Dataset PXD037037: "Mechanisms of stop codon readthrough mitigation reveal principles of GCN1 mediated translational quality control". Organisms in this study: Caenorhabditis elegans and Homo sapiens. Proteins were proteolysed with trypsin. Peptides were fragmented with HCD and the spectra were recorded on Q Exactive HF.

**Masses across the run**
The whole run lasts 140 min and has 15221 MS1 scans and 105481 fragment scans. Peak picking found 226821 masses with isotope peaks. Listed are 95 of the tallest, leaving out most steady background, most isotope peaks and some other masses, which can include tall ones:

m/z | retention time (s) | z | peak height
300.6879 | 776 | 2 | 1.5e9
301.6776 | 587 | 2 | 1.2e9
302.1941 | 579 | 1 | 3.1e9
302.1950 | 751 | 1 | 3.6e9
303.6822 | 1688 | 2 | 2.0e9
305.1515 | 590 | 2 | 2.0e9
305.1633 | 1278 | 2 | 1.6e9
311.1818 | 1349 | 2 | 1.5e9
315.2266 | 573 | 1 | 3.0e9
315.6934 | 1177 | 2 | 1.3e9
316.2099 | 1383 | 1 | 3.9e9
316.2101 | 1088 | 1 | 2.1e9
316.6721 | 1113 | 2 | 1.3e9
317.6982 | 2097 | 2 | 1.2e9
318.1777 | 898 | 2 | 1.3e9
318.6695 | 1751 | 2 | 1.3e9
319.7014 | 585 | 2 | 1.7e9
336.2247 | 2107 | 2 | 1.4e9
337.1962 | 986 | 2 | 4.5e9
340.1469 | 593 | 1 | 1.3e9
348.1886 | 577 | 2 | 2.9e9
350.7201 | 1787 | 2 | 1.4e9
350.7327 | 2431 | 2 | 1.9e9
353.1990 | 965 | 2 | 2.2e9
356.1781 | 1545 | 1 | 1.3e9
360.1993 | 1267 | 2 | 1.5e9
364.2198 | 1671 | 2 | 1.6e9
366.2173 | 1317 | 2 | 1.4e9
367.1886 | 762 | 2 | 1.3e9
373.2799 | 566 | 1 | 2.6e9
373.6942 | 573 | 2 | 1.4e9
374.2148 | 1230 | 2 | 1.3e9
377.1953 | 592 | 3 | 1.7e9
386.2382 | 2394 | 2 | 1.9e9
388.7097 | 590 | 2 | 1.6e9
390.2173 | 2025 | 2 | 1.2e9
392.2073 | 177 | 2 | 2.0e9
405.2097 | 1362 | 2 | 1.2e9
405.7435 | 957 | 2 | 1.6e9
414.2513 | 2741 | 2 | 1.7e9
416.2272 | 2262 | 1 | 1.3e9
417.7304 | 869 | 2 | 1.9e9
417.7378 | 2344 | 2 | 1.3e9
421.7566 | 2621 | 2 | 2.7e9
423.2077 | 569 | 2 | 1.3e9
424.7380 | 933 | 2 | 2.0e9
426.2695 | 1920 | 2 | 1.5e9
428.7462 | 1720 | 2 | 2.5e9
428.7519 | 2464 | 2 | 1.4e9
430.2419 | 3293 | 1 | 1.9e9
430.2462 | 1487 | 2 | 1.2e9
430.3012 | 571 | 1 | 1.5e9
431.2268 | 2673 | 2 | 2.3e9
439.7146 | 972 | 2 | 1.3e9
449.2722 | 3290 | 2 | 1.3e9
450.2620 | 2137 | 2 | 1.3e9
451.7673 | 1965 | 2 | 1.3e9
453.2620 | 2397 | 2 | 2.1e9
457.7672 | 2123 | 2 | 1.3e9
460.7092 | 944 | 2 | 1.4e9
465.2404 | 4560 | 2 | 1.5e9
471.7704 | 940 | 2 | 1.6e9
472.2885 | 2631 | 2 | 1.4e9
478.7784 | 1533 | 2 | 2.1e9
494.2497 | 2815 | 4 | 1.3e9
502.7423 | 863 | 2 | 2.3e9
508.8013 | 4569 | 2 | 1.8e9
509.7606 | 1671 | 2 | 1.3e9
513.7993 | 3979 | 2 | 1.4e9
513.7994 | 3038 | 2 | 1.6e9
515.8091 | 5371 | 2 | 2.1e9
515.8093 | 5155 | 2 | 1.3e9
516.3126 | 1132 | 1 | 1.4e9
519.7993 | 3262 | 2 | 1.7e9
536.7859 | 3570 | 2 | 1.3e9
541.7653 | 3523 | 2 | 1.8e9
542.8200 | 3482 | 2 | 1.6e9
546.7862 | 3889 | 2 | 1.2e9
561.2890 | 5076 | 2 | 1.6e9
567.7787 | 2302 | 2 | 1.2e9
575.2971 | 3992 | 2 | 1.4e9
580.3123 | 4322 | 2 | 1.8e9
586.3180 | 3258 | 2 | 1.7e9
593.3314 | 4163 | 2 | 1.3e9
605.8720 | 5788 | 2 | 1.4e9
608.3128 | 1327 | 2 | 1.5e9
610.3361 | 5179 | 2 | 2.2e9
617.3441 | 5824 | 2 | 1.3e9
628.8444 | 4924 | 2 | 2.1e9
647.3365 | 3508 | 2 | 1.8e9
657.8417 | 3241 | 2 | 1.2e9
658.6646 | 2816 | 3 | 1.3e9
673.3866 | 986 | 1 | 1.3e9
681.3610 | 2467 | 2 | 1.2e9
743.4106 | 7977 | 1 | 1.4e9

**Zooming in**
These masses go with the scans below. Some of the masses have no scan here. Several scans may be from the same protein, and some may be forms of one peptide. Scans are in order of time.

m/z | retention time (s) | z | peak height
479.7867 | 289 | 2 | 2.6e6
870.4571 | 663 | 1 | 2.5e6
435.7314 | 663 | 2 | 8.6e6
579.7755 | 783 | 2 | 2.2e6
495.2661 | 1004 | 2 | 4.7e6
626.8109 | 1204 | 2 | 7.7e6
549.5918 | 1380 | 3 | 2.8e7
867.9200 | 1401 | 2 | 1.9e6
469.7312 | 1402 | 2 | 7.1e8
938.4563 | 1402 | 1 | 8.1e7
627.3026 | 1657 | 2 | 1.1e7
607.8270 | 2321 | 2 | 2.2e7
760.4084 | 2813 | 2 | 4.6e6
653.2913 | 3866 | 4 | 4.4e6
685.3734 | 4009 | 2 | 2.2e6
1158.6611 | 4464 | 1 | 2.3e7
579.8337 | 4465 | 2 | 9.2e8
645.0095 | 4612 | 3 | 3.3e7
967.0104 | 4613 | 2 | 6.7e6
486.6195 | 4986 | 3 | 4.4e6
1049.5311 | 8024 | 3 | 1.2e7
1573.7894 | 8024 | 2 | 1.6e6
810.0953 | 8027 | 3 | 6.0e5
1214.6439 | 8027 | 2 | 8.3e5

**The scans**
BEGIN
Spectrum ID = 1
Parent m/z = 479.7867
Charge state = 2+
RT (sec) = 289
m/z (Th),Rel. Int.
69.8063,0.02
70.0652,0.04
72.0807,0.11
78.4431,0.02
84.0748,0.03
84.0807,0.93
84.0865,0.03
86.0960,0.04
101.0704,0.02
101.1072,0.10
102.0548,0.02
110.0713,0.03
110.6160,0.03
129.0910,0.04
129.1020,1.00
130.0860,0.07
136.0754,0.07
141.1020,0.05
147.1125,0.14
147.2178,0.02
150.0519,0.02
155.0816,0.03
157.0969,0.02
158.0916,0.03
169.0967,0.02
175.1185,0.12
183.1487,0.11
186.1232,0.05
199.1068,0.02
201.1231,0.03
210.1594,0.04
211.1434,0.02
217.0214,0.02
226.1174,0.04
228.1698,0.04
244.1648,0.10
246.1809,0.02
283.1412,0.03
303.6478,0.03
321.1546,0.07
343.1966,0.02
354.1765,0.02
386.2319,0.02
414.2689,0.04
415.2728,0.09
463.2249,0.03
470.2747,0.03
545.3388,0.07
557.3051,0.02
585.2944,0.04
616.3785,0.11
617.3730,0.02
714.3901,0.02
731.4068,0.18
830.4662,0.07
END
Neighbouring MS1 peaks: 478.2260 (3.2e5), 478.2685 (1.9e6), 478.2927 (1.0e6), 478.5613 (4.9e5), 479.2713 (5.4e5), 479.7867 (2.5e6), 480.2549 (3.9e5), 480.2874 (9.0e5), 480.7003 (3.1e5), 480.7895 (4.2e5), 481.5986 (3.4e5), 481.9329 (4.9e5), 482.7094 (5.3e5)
Best hit: KVDAGGK(cam)VK - 60%
From: Large ribosomal subunit protein eL6 (RPL6, Q02878, Homo sapiens), if the peptide is right
Ion assignments:
  72.0807 imm V
  84.0807 imm K-NH3
  101.1072 a1
  129.1020 y1-H2O
  130.0860 y1-NH3
  147.1125 y1
  199.1068 b4-NH3 2+
  210.1594 b2-H2O
  211.1434 b2-NH3
  228.1698 b2
  246.1809 y2
  343.1966 b3
  414.2689 y3-NH3
  545.3388 y5
  616.3785 y6
  731.4068 y7
  830.4662 y8

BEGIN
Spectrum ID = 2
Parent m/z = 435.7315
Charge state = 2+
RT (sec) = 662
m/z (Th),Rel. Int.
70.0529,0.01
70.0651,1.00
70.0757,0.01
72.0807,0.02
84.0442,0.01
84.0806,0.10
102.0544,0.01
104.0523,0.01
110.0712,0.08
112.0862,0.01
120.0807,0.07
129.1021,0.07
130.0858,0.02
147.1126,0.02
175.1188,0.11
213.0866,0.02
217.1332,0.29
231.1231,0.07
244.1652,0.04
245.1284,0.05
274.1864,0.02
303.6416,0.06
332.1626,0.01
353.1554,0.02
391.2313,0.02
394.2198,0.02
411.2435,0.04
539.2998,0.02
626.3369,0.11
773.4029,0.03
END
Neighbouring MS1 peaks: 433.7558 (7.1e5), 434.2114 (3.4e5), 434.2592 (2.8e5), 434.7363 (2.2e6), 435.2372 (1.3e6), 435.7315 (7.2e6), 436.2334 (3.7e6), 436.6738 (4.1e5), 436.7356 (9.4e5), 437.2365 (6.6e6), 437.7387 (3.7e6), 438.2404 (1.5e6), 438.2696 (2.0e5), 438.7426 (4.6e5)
Best hit: PFSQHVR - 99%
From: Large ribosomal subunit protein eL6 (RPL6, Q02878, Homo sapiens)
Ion assignments:
  70.0651 imm P
  72.0807 imm V
  84.0442 imm Q-NH3
  110.0712 imm H
  112.0862 imm R-NH3
  120.0807 imm F
  175.1188 y1
  217.1332 a2
  245.1284 b2
  274.1864 y2
  332.1626 b3
  353.1554 internal SQH
  394.2198 y3-NH3
  411.2435 y3
  539.2998 y4
  626.3369 y5
  773.4029 y6

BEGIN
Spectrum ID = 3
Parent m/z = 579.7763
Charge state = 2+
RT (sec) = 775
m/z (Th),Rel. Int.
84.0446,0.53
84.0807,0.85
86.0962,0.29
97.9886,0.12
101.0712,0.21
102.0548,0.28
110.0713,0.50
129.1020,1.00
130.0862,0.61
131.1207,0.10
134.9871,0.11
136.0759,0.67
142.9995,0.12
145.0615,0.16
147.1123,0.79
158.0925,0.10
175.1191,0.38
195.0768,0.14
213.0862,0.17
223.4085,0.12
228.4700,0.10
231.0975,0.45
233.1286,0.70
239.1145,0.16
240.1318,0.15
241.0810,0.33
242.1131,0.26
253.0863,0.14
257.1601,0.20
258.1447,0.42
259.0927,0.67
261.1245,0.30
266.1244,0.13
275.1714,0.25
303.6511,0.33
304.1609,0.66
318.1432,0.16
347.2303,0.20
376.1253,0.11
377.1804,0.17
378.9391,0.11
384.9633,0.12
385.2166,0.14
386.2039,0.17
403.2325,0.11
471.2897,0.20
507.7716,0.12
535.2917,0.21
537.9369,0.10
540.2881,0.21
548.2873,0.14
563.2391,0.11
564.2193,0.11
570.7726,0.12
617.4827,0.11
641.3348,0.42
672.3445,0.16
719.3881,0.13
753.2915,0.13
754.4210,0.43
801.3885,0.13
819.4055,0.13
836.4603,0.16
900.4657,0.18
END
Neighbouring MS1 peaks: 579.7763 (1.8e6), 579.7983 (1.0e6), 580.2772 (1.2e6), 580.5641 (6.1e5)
Best hit: EEVEHM(ox)IQK - 99%
From: Zinc finger protein 346 (ZNF346, Q9UL40, Homo sapiens)
Ion assignments:
  84.0446 imm E-H2O
  84.0807 imm K-NH3
  86.0962 imm L/I
  101.0712 imm Q
  102.0548 a1
  110.0713 imm H
  129.1020 y1-H2O
  130.0862 y1-NH3
  147.1123 y1
  231.0975 a2
  241.0810 b2-H2O
  257.1601 y2-H2O
  258.1447 y2-NH3
  259.0927 b2
  275.1714 y2
  471.2897 y4-CH4SO
  535.2917 y4
  570.7726 parent-H2O 2+
  672.3445 y5
  753.2915 b6-H2O
  801.3885 y6
  836.4603 y7-CH4SO
  900.4657 y7

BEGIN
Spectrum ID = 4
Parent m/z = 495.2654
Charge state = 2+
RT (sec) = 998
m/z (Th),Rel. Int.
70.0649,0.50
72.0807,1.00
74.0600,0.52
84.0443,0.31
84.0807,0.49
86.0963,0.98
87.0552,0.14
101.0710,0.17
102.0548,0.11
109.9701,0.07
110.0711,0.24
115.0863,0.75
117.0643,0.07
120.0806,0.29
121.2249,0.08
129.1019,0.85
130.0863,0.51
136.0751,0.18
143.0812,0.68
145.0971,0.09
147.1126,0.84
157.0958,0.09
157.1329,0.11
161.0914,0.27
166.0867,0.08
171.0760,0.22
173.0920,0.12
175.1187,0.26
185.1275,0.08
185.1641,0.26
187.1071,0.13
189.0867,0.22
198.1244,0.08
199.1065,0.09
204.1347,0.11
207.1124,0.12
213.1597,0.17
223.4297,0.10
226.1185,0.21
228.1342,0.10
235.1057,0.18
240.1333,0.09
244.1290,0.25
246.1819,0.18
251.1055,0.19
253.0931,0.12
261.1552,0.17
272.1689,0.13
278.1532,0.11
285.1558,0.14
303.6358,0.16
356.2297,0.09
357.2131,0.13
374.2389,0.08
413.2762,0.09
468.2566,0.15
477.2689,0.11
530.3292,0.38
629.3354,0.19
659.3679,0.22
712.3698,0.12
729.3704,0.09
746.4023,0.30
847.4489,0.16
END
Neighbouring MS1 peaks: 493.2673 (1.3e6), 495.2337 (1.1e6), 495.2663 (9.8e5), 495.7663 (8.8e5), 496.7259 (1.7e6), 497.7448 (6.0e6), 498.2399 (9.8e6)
Best hit: AATSEGVQVK - 99%
From: Methyl-CpG-binding protein 2 (MECP2, P51608, Homo sapiens)
Ion assignments:
  72.0807 imm V
  74.0600 imm T
  84.0443 imm E-H2O
  84.0807 imm K-NH3
  101.0710 imm Q
  102.0548 imm E
  115.0863 a2
  129.1019 y1-H2O
  130.0863 y1-NH3
  143.0812 b2
  147.1126 y1
  226.1185 b3-H2O
  244.1290 b3
  246.1819 y2
  285.1558 internal GVQ
  356.2297 y3-H2O
  357.2131 y3-NH3
  374.2389 y3
  530.3292 y5
  659.3679 y6
  729.3704 y7-NH3
  746.4023 y7
  847.4489 y8

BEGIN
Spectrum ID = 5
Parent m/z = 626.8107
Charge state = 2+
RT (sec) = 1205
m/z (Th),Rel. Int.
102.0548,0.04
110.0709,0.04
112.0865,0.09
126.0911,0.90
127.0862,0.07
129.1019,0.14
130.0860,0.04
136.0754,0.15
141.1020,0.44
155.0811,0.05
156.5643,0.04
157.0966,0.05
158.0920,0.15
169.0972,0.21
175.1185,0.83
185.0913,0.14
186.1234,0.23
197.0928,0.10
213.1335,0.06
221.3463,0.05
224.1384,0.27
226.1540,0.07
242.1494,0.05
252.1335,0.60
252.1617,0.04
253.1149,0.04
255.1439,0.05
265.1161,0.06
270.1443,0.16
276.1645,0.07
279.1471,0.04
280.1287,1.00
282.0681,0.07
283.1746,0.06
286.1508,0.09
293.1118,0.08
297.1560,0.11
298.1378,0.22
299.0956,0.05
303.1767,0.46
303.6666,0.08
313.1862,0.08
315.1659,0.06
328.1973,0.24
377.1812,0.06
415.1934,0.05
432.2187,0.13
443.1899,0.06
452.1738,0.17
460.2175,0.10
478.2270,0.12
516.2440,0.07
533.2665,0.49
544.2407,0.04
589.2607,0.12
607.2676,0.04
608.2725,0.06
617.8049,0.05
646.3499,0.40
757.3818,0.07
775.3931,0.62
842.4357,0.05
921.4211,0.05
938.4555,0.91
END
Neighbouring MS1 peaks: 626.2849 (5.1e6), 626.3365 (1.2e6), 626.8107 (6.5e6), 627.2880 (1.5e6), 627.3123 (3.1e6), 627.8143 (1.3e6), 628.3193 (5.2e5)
Best hit: EK(cam)YEITEQR - 45%; alternatively (cam)-EKYEITEQR - 25%
From: Large ribosomal subunit protein eL6 (RPL6, Q02878, Homo sapiens), if the peptide is right
Ion assignments (first sequence):
  102.0548 a1
  112.0865 imm R-NH3
  136.0754 imm Y
  158.0920 y1-NH3
  175.1185 y1
  265.1161 internal YE-CO
  286.1508 y2-NH3
  293.1118 internal YE
  297.1560 b2-H2O
  298.1378 b2-NH3
  303.1767 y2
  315.1659 b2
  415.1934 y3-NH3
  432.2187 y3
  460.2175 b3-H2O
  478.2270 b3
  516.2440 y4-NH3
  533.2665 y4
  589.2607 b4-H2O
  607.2676 b4
  617.8049 parent-H2O 2+
  646.3499 y5
  757.3818 y6-H2O
  775.3931 y6
  921.4211 y7-NH3
  938.4555 y7

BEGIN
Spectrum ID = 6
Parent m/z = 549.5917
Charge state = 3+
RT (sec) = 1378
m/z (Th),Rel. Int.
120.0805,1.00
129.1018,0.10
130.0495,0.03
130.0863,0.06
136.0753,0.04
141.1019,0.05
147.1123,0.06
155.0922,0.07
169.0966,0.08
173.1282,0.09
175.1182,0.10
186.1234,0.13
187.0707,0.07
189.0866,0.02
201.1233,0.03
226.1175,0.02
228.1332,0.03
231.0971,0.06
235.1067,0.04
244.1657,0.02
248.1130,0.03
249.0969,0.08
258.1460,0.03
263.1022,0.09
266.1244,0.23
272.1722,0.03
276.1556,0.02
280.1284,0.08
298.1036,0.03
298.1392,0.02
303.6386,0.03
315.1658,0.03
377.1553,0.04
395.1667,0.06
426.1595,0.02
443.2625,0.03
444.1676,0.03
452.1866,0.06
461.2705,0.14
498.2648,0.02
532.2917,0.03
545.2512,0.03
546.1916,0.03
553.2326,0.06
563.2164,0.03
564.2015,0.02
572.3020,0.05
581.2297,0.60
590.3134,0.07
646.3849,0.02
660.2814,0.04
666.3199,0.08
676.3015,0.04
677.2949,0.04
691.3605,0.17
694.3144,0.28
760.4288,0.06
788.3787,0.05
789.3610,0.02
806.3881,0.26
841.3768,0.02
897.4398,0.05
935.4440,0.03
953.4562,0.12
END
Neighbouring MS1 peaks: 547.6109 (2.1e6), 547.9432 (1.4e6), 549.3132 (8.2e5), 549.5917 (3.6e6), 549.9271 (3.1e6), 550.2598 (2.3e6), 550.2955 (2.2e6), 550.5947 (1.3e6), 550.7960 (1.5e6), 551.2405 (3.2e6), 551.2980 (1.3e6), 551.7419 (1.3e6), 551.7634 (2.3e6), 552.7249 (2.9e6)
Best hit: HQEGEIFDTEK(cam)EK - 75%
From: Large ribosomal subunit protein eL6 (RPL6, Q02878, Homo sapiens), if the peptide is right
Ion assignments:
  120.0805 imm F
  129.1018 y1-H2O
  130.0863 y1-NH3
  147.1123 y1
  187.0707 internal EG
  231.0971 internal TE
  235.1067 internal FD-CO
  248.1130 b2-H2O
  249.0969 b2-NH3
  258.1460 y2-H2O
  263.1022 internal FD
  266.1244 b2
  276.1556 y2
  315.1658 internal EK(cam)
  377.1553 b3-H2O
  395.1667 b3
  443.2625 y3-H2O
  452.1866 b4
  461.2705 y3
  553.2326 a5
  563.2164 b5-H2O
  564.2015 b5-NH3
  572.3020 y4-H2O
  581.2297 b5
  590.3134 y4
  666.3199 a6
  676.3015 b6-H2O
  691.3605 y5
  694.3144 b6
  788.3787 y6-H2O
  789.3610 y6-NH3
  806.3881 y6
  841.3768 b7
  935.4440 y7-H2O
  953.4562 y7

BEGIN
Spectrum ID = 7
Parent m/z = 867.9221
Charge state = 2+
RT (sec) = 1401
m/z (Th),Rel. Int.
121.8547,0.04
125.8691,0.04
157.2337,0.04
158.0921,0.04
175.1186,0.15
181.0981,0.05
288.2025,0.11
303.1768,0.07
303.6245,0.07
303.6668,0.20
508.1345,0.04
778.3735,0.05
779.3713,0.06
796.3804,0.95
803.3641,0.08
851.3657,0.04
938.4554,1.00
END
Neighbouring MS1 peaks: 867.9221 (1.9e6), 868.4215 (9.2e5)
Best hit: unknown

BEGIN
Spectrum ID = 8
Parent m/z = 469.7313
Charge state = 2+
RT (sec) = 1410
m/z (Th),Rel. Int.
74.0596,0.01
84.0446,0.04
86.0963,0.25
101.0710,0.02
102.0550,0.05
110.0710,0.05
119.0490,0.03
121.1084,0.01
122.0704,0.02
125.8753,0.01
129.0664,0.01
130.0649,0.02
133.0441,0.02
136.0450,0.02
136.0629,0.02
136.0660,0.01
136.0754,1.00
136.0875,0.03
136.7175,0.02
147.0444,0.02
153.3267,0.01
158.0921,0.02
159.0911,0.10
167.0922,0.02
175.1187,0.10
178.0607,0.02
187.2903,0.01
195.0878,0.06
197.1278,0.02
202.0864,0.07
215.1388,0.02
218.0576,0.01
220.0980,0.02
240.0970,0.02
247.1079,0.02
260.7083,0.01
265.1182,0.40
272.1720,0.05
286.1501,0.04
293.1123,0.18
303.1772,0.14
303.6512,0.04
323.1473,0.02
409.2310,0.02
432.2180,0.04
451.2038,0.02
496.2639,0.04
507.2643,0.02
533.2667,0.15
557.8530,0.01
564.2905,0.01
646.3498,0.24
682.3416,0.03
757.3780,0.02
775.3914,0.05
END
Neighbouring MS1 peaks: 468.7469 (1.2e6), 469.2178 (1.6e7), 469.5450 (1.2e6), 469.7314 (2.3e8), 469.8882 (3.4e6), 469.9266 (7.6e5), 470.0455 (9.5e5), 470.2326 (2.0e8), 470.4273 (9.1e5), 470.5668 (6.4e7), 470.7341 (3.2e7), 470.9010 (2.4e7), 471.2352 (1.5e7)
Best hit: YEITEQR - 99%
From: Large ribosomal subunit protein eL6 (RPL6, Q02878, Homo sapiens)
Ion assignments:
  74.0596 imm T
  84.0446 imm E-H2O
  86.0963 imm L/I
  101.0710 imm Q
  102.0550 imm E
  136.0754 imm Y
  158.0921 y1-NH3
  175.1187 y1
  197.1278 internal IT-H2O
  215.1388 internal IT
  265.1182 a2
  286.1501 y2-NH3
  293.1123 b2
  303.1772 y2
  432.2180 y3
  533.2667 y4
  646.3498 y5
  757.3780 y6-H2O
  775.3914 y6

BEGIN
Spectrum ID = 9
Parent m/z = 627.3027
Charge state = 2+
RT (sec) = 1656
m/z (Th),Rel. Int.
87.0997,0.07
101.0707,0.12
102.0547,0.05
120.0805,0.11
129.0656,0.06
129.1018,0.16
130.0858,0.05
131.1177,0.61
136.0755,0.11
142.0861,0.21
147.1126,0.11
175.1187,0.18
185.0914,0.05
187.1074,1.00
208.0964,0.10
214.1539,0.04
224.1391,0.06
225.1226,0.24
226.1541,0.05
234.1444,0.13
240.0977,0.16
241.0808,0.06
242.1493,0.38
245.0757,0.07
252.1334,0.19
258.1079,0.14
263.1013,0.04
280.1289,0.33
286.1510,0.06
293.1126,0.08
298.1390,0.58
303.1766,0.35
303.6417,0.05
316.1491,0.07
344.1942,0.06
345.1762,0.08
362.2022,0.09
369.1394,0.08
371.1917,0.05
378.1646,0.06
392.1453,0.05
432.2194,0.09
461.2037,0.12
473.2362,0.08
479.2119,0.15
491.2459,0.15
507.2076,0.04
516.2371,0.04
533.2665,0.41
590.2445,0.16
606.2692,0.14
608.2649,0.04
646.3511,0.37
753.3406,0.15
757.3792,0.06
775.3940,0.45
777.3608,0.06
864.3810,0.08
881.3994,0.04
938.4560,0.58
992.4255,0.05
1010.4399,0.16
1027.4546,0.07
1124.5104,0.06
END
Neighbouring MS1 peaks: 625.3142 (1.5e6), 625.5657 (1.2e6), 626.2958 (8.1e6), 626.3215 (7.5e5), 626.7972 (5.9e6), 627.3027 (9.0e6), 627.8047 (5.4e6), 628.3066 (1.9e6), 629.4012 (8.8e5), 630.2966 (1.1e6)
Against scan 8, the neutral mass is about 315.14 Da heavier. Recurring here: that scan's y1, y2, y3, y4, y5 and y6.
Best hit: EK(cm)YEITEQR - 75%
From: Large ribosomal subunit protein eL6 (RPL6, Q02878, Homo sapiens), if the peptide is right
Ion assignments:
  101.0707 imm Q
  102.0547 a1
  136.0755 imm Y
  175.1187 y1
  286.1510 y2-NH3
  298.1390 b2-H2O
  303.1766 y2
  316.1491 b2
  432.2194 y3
  461.2037 b3-H2O
  479.2119 b3
  516.2371 y4-NH3
  533.2665 y4
  590.2445 b4-H2O
  646.3511 y5
  757.3792 y6-H2O
  775.3940 y6
  938.4560 y7

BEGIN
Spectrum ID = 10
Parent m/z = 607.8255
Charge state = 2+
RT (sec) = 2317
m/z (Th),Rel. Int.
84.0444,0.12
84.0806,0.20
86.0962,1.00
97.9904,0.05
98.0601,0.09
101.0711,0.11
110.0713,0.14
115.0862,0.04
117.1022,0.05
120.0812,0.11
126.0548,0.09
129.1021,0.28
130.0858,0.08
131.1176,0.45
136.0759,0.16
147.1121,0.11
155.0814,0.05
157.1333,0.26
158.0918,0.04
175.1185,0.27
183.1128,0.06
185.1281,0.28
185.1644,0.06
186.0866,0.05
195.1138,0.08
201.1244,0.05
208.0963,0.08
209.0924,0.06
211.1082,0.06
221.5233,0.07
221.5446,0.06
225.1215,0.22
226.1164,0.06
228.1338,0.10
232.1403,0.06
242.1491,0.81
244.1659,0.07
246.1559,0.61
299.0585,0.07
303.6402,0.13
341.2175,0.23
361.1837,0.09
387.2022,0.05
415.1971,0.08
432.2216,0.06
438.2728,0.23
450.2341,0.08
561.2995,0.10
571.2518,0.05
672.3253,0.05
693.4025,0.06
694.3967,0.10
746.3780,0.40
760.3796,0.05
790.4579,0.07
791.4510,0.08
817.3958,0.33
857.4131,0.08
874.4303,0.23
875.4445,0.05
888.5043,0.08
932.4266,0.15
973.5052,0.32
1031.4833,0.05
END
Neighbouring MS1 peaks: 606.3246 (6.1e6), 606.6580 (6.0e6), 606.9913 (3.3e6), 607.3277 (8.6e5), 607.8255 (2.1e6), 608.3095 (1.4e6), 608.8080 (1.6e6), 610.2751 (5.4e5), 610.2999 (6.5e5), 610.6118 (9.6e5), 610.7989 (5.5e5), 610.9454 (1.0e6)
Best hit: LQVQGQSIDAR - 99%
From: Brain mitochondrial carrier protein 1 (SLC25A14, O95258, Homo sapiens)
Ion assignments:
  84.0444 imm Q-NH3
  86.0962 imm L/I
  101.0711 imm Q
  158.0918 y1-NH3
  175.1185 y1
  183.1128 internal SI-H2O
  186.0866 internal QG
  201.1244 internal SI
  225.1215 b2-NH3
  228.1338 internal QV
  242.1491 b2
  246.1559 y2
  341.2175 b3
  361.1837 y3
  561.2995 y5
  672.3253 y6-NH3
  746.3780 y7
  857.4131 y8-NH3
  874.4303 y8
  973.5052 y9

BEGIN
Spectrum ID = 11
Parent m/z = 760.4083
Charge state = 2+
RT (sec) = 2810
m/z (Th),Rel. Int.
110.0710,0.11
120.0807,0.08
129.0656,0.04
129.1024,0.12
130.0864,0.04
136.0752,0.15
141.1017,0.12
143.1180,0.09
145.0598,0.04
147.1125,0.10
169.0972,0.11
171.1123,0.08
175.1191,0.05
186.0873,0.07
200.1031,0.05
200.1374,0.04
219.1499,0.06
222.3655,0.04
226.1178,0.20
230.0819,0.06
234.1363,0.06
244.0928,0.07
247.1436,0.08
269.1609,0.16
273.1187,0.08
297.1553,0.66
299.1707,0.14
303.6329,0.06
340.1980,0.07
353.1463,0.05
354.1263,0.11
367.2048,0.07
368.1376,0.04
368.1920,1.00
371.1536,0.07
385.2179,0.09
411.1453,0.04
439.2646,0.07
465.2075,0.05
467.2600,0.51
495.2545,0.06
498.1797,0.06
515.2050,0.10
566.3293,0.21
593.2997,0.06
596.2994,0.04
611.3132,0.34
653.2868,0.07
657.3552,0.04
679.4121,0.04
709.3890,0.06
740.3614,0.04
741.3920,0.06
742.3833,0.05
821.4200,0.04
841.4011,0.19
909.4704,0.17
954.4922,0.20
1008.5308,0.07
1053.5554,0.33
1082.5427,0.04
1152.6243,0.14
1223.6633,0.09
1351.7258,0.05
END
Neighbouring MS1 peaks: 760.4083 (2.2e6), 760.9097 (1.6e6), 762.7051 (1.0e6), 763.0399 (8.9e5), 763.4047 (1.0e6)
Best hit: QPAAVTAATAAEKYK - 15%; alternatively QPAVATAATAAEKYK - 10%
Ion assignments (first sequence):
  129.1024 y1-H2O
  130.0864 y1-NH3
  136.0752 imm Y
  141.1017 internal PA-CO
  143.1180 internal AV-CO
  147.1125 y1
  169.0972 internal PA
  171.1123 internal AV
  226.1178 b2
  269.1609 a3
  297.1553 b3
  340.1980 a4
  368.1920 b4
  439.2646 a5
  467.2600 b5
  709.3890 y6
  1053.5554 y10
  1082.5427 b12
  1152.6243 y11
  1223.6633 y12

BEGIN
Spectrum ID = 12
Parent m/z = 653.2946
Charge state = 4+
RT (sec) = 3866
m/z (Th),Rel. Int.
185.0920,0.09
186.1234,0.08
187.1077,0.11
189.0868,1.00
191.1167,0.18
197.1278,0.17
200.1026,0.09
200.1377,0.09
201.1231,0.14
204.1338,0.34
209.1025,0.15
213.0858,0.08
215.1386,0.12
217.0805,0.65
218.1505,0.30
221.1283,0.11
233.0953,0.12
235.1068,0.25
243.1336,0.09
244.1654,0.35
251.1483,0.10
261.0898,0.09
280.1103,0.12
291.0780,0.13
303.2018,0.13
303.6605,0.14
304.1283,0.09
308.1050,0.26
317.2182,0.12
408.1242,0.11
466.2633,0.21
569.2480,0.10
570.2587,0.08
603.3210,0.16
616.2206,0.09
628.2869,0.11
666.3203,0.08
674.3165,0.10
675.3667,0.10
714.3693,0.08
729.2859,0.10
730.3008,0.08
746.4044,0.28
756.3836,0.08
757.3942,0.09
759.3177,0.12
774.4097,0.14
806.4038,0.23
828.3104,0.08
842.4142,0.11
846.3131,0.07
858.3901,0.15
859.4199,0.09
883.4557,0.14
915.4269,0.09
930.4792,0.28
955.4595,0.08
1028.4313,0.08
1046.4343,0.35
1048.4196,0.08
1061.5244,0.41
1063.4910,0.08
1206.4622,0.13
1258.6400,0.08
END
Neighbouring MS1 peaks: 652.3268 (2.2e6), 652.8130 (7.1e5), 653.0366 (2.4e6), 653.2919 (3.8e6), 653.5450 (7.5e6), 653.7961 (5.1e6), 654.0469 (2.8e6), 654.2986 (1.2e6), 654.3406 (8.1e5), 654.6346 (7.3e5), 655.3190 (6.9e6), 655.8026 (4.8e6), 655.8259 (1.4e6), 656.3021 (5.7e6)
Best hit: FC(cam)SLC(cam)HATFNDPVMAQQHYVGK - 90%
From: Zinc finger protein 346 (ZNF346, Q9UL40, Homo sapiens)
Ion assignments:
  186.1234 y2-H2O
  187.1077 y2-NH3
  204.1338 y2
  280.1103 a2
  303.2018 y3
  308.1050 b2
  466.2633 y4
  603.3210 y5
  842.4142 y7-NH3
  930.4792 y8
  1061.5244 y9

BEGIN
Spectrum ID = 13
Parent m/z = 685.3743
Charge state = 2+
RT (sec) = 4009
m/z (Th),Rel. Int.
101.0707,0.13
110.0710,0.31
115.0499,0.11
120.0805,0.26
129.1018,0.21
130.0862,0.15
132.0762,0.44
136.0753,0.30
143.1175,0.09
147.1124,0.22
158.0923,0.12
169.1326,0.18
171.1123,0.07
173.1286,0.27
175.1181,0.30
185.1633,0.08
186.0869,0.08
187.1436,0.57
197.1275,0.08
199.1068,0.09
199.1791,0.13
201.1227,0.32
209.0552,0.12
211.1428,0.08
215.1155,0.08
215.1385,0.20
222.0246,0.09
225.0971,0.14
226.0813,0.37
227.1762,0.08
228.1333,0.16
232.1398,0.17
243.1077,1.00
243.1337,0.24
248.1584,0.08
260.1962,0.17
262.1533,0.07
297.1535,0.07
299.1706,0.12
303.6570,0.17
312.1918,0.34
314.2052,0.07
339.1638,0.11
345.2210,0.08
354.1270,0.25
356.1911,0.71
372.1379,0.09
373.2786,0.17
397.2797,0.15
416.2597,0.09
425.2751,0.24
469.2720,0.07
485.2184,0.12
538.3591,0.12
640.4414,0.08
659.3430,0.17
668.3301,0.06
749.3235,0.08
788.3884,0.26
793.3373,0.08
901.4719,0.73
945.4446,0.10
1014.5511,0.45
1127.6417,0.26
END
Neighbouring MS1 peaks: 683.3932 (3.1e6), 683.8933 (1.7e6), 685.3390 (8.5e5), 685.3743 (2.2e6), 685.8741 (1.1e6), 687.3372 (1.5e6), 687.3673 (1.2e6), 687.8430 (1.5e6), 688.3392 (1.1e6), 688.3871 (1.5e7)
Best hit: NQLILENEALGR - 99%
From: Golgin-45 (BLZF1, Q9H2G9, Homo sapiens)
Ion assignments:
  101.0707 imm Q
  143.1175 internal LG-CO
  158.0923 y1-NH3
  171.1123 internal LG
  175.1181 y1
  199.1791 internal LI-CO
  215.1155 a2
  215.1385 internal LE-CO
  225.0971 b2-H2O
  226.0813 b2-NH3
  227.1762 internal LI
  232.1398 y2
  243.1077 b2
  243.1337 internal LE
  339.1638 b3-NH3
  345.2210 y3
  356.1911 b3
  416.2597 y4
  469.2720 b4
  659.3430 y6
  788.3884 y7
  901.4719 y8
  1014.5511 y9
  1127.6417 y10

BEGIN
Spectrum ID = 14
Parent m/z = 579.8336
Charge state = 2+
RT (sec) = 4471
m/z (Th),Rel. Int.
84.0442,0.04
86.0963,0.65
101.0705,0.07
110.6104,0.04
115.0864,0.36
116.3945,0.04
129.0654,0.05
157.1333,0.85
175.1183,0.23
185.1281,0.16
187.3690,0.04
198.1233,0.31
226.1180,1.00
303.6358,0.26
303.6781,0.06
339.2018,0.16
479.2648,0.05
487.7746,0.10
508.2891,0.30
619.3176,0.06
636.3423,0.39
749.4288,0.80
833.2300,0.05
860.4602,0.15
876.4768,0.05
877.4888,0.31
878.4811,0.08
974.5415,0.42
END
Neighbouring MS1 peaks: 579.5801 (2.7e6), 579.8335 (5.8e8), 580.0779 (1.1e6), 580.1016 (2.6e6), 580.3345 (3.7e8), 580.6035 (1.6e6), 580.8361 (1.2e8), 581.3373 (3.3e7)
Best hit: AIPQLQGYLR - 99%
From: Large ribosomal subunit protein eL6 (RPL6, Q02878, Homo sapiens)
Ion assignments:
  84.0442 imm Q-NH3
  86.0963 imm L/I
  101.0705 imm Q
  157.1333 a2
  175.1183 y1
  185.1281 b2
  198.1233 internal PQ-CO
  226.1180 internal PQ
  339.2018 internal IPQ
  479.2648 y8-NH3 2+
  487.7746 y8 2+
  508.2891 y4
  619.3176 y5-NH3
  636.3423 y5
  749.4288 y6
  860.4602 y7-NH3
  877.4888 y7
  974.5415 y8

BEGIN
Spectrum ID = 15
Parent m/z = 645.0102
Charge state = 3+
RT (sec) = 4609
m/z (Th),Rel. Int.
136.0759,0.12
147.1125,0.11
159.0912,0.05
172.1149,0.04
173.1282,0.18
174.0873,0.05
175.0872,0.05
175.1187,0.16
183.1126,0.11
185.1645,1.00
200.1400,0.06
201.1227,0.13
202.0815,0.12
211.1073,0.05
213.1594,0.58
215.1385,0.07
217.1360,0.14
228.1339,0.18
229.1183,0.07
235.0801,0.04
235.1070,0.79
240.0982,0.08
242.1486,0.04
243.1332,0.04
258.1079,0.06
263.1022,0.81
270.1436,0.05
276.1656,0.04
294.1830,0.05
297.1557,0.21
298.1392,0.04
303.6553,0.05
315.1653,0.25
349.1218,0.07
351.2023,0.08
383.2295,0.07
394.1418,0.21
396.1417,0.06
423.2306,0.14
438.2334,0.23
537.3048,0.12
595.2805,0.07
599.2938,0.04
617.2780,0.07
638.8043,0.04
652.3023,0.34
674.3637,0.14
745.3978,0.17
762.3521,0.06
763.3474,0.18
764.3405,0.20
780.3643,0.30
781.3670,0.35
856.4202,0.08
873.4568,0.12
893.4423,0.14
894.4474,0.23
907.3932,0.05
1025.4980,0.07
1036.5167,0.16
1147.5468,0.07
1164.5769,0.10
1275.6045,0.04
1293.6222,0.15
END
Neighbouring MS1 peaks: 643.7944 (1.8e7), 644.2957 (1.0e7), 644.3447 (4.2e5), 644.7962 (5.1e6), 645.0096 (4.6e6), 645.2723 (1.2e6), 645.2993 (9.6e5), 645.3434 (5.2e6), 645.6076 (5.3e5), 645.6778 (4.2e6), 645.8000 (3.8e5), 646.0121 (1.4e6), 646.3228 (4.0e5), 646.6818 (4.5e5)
Best hit: IVLNSIEQYQAHVSGFK - 99%
From: Zinc finger protein 346 (ZNF346, Q9UL40, Homo sapiens)
Ion assignments:
  136.0759 imm Y
  147.1125 y1
  185.1645 a2
  211.1073 y4-NH3 2+
  213.1594 b2
  294.1830 y2
  297.1557 internal LNS-H2O
  315.1653 internal LNS
  351.2023 y3
  438.2334 y4
  537.3048 y5
  638.8043 y11-NH3 2+
  674.3637 y6
  745.3978 y7
  873.4568 y8
  1036.5167 y9
  1147.5468 y10-NH3
  1164.5769 y10
  1275.6045 y11-H2O
  1293.6222 y11
Probable second peptide in the scan: DFMIQGGDFTR, 2+, precursor 643.79. Ions: y1 175.1187, b2 263.1022, y2 276.1656, b3 394.1418, y5 595.2805, y6 652.3023, y7 780.3643, y8 893.4423

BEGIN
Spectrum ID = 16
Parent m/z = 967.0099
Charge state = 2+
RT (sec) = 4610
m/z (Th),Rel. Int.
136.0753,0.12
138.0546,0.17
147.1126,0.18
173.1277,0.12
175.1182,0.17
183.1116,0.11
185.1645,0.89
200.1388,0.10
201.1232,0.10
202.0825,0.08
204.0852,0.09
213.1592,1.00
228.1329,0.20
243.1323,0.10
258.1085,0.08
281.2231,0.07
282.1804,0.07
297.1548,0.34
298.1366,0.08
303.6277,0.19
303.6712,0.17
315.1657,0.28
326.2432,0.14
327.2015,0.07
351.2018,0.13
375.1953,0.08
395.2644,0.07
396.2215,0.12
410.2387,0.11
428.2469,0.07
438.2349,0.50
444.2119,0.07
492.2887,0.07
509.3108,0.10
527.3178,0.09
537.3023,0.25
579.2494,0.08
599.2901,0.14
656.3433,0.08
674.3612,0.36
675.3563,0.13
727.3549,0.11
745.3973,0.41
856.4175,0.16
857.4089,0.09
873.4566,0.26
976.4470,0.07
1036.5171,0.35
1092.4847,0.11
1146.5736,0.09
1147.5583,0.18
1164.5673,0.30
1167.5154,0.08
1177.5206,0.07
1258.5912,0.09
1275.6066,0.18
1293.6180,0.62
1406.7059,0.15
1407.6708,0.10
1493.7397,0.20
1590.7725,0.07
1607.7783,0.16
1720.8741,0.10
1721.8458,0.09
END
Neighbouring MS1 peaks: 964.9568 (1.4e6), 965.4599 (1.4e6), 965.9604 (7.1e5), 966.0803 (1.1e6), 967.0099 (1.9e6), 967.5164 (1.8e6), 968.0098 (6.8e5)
The same neutral mass as scan 15, in a different charge state and at about the same time. Shared peaks include scan 15's y4, y5, y6, y7, y8, y9, y10 and y11.
Best hit: IVLNSIEQYQAHVSGFK - 99%
From: Zinc finger protein 346 (ZNF346, Q9UL40, Homo sapiens)
Ion assignments:
  136.0753 imm Y
  147.1126 y1
  173.1277 internal SI-CO
  183.1116 internal SI-H2O
  185.1645 a2
  200.1388 internal LN-CO
  201.1232 internal SI
  202.0825 internal NS
  213.1592 b2
  228.1329 internal LN
  243.1323 internal IE
  258.1085 internal EQ
  297.1548 internal LNS-H2O
  315.1657 internal LNS
  326.2432 b3
  327.2015 internal VLN
  351.2018 y3
  428.2469 internal LNSI
  438.2349 y4
  509.3108 b5-H2O
  527.3178 b5
  537.3023 y5
  674.3612 y6
  745.3973 y7
  873.4566 y8
  1036.5171 y9
  1146.5736 y10-H2O
  1147.5583 y10-NH3
  1164.5673 y10
  1275.6066 y11-H2O
  1293.6180 y11
  1406.7059 y12
  1493.7397 y13
  1607.7783 y14
  1720.8741 y15

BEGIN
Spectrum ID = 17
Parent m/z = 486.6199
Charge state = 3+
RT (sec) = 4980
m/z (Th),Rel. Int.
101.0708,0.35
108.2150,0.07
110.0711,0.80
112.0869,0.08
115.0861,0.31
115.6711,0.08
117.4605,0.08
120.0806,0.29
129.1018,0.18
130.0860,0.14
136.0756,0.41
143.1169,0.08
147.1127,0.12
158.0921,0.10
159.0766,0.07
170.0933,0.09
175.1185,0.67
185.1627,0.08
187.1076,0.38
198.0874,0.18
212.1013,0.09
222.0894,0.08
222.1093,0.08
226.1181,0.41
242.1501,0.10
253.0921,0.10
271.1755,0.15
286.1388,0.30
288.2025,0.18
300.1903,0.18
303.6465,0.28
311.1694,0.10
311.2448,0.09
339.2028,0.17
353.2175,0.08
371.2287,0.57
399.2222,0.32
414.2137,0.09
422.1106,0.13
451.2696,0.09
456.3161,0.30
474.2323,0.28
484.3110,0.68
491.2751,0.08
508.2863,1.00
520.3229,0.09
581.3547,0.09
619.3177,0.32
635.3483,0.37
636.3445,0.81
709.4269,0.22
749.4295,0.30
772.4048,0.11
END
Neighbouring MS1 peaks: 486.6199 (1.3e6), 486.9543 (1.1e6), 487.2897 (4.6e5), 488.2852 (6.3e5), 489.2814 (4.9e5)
Relative to scan 14, this peptide measures about 299.19 Da heavier. Recurring here: scan 14's y1, y4, y5 and y6. Shifted by that mass: that scan's b2 to 484.3110 (b4 here).
Best hit: IK(cm)AIPQLQGYLR - 75%
From: Large ribosomal subunit protein eL6 (RPL6, Q02878, Homo sapiens), if the peptide is right
Ion assignments:
  101.0708 imm Q
  112.0869 imm R-NH3
  136.0756 imm Y
  158.0921 y1-NH3
  175.1185 y1
  226.1181 internal PQ
  242.1501 internal QL
  271.1755 y2-NH3
  288.2025 y2
  300.1903 b2
  339.2028 internal IPQ
  353.2175 b3-H2O
  371.2287 b3
  451.2696 y3
  456.3161 a4
  484.3110 b4
  508.2863 y4
  619.3177 y5-NH3
  636.3445 y5
  709.4269 b6
  749.4295 y6

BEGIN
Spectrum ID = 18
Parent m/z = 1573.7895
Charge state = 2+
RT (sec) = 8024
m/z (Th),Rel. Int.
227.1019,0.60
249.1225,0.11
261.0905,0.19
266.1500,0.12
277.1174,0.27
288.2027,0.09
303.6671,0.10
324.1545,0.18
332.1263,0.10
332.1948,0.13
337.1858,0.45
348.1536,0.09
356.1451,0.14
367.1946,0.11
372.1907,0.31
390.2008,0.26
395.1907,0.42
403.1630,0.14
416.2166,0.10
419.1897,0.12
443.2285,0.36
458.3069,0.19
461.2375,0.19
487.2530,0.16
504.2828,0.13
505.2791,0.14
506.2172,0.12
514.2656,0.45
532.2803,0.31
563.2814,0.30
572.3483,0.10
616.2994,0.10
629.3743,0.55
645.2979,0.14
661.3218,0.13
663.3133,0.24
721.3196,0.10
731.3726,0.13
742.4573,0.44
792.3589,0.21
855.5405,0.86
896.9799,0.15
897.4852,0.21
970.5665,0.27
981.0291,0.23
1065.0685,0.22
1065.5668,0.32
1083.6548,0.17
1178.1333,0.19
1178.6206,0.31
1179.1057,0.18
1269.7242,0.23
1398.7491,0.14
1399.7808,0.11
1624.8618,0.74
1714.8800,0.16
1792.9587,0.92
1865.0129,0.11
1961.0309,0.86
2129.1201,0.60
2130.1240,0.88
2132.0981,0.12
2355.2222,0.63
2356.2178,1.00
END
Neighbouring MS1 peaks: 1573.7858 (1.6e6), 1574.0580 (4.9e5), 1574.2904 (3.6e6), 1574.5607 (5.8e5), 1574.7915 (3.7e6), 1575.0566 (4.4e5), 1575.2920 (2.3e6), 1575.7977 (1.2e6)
Best hit: EFLAAMEPEPAPAPAPEEWLDILGNGLLR - 99%
From: Peptidyl-prolyl cis-trans isomerase FKBP8 (FKBP8, Q14318, Homo sapiens)
Ion assignments:
  227.1019 internal EP
  249.1225 a2
  261.0905 internal ME
  266.1500 internal PAP
  277.1174 b2
  288.2027 y2
  324.1545 internal PEP
  332.1263 internal AME
  332.1948 internal FLA
  337.1858 internal PAPA
  356.1451 internal EPE
  372.1907 b3-H2O
  390.2008 b3
  395.1907 internal PEPA
  403.1630 internal AAME
  443.2285 b4-H2O
  458.3069 y4
  461.2375 b4
  504.2828 a5
  514.2656 b5-H2O
  532.2803 b5
  563.2814 internal PEPAPA
  572.3483 y5
  629.3743 y6
  645.2979 b6-H2O
  663.3133 b6
  742.4573 y7
  792.3589 b7
  855.5405 y8
  896.9799 y16 2+
  897.4852 y16 2+ iso1
  970.5665 y9
  981.0291 y18 2+
  1065.0685 y20 2+
  1065.5668 y20 2+ iso1
  1083.6548 y10
  1178.1333 y22 2+
  1269.7242 y11
  1398.7491 y12
  1624.8618 y14
  1792.9587 y16
  1961.0309 y18
  2129.1201 y20
  2130.1240 y20 iso1
  2355.2222 y22
  2356.2178 y22 iso1

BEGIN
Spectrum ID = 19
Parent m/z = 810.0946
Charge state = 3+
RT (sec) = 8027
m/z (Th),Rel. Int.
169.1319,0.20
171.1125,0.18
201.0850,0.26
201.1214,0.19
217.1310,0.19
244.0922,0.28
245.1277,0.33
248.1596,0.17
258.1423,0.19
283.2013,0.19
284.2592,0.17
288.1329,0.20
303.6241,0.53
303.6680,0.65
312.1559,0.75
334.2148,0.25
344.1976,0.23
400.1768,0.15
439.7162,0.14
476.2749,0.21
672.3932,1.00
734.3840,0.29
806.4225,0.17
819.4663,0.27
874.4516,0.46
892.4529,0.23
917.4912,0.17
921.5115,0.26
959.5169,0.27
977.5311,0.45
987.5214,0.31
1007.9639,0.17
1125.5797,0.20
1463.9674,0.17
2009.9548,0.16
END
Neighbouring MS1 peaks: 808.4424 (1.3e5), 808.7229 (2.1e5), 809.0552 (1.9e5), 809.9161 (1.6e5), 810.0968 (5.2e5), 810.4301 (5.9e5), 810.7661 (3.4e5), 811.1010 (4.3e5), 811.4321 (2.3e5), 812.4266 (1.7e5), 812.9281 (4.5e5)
Best hit: PFVYGGLASIVAEFGTFPVDLTK - 90%
From: Brain mitochondrial carrier protein 1 (SLC25A14, O95258, Homo sapiens)
Ion assignments:
  171.1125 internal GL
  201.0850 internal AE
  201.1214 internal SI
  217.1310 a2
  245.1277 b2
  248.1596 y2
  312.1559 internal PVD
  344.1976 b3
  476.2749 y4
  672.3932 y6
  734.3840 b7
  819.4663 y7
  874.4516 b9-H2O
  892.4529 b9
  959.5169 y9-H2O
  977.5311 y9
  987.5214 b10-H2O

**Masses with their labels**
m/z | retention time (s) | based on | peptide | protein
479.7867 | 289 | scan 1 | KVDAGGK(cam)VK (uncertain) | RPL6, if the peptide is right
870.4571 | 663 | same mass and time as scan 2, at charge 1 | PFSQHVR | RPL6
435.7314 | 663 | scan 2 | PFSQHVR | RPL6
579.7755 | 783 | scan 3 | EEVEHM(ox)IQK | ZNF346
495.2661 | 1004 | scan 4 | AATSEGVQVK | MECP2
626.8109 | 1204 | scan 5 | EK(cam)YEITEQR (only a guess) | RPL6, if the peptide is right
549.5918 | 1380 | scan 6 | HQEGEIFDTEK(cam)EK (uncertain) | RPL6, if the peptide is right
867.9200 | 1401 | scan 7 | unlabelled | -
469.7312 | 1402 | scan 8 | YEITEQR | RPL6
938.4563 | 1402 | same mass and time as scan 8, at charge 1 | YEITEQR | RPL6
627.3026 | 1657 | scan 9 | EK(cm)YEITEQR (uncertain) | RPL6, if the peptide is right
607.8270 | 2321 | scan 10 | LQVQGQSIDAR | SLC25A14
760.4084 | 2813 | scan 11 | QPAAVTAATAAEKYK (only a guess) | -
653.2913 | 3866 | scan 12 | FC(cam)SLC(cam)HATFNDPVMAQQHYVGK | ZNF346
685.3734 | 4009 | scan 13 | NQLILENEALGR | BLZF1
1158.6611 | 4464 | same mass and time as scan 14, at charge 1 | AIPQLQGYLR | RPL6
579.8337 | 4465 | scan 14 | AIPQLQGYLR | RPL6
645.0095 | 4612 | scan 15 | IVLNSIEQYQAHVSGFK | ZNF346
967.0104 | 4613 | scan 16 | IVLNSIEQYQAHVSGFK | ZNF346
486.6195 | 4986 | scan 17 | IK(cm)AIPQLQGYLR (uncertain) | RPL6, if the peptide is right
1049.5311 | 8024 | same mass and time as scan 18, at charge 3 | EFLAAMEPEPAPAPAPEEWLDILGNGLLR | FKBP8
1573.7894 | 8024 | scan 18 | EFLAAMEPEPAPAPAPEEWLDILGNGLLR | FKBP8
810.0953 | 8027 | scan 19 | PFVYGGLASIVAEFGTFPVDLTK | SLC25A14
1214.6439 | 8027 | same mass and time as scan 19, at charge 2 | PFVYGGLASIVAEFGTFPVDLTK | SLC25A14

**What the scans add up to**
- Scans 2, 8 and 14: 3 peptides of Large ribosomal subunit protein eL6 (RPL6, Q02878, Homo sapiens). These scans cover residues 132-138, 240-246 and 263-272 of its 288 residues. Scans 1, 5, 6, 9 and 17 may belong here too.
- Scans 3, 12, 15 and 16: 3 peptides of Zinc finger protein 346 (ZNF346, Q9UL40, Homo sapiens). These scans cover residues 57-65, 186-207 and 246-262 of its 294 residues.
- Scans 10 and 19: 2 peptides of Brain mitochondrial carrier protein 1 (SLC25A14, O95258, Homo sapiens). These scans cover residues 43-65 and 68-78 of its 325 residues.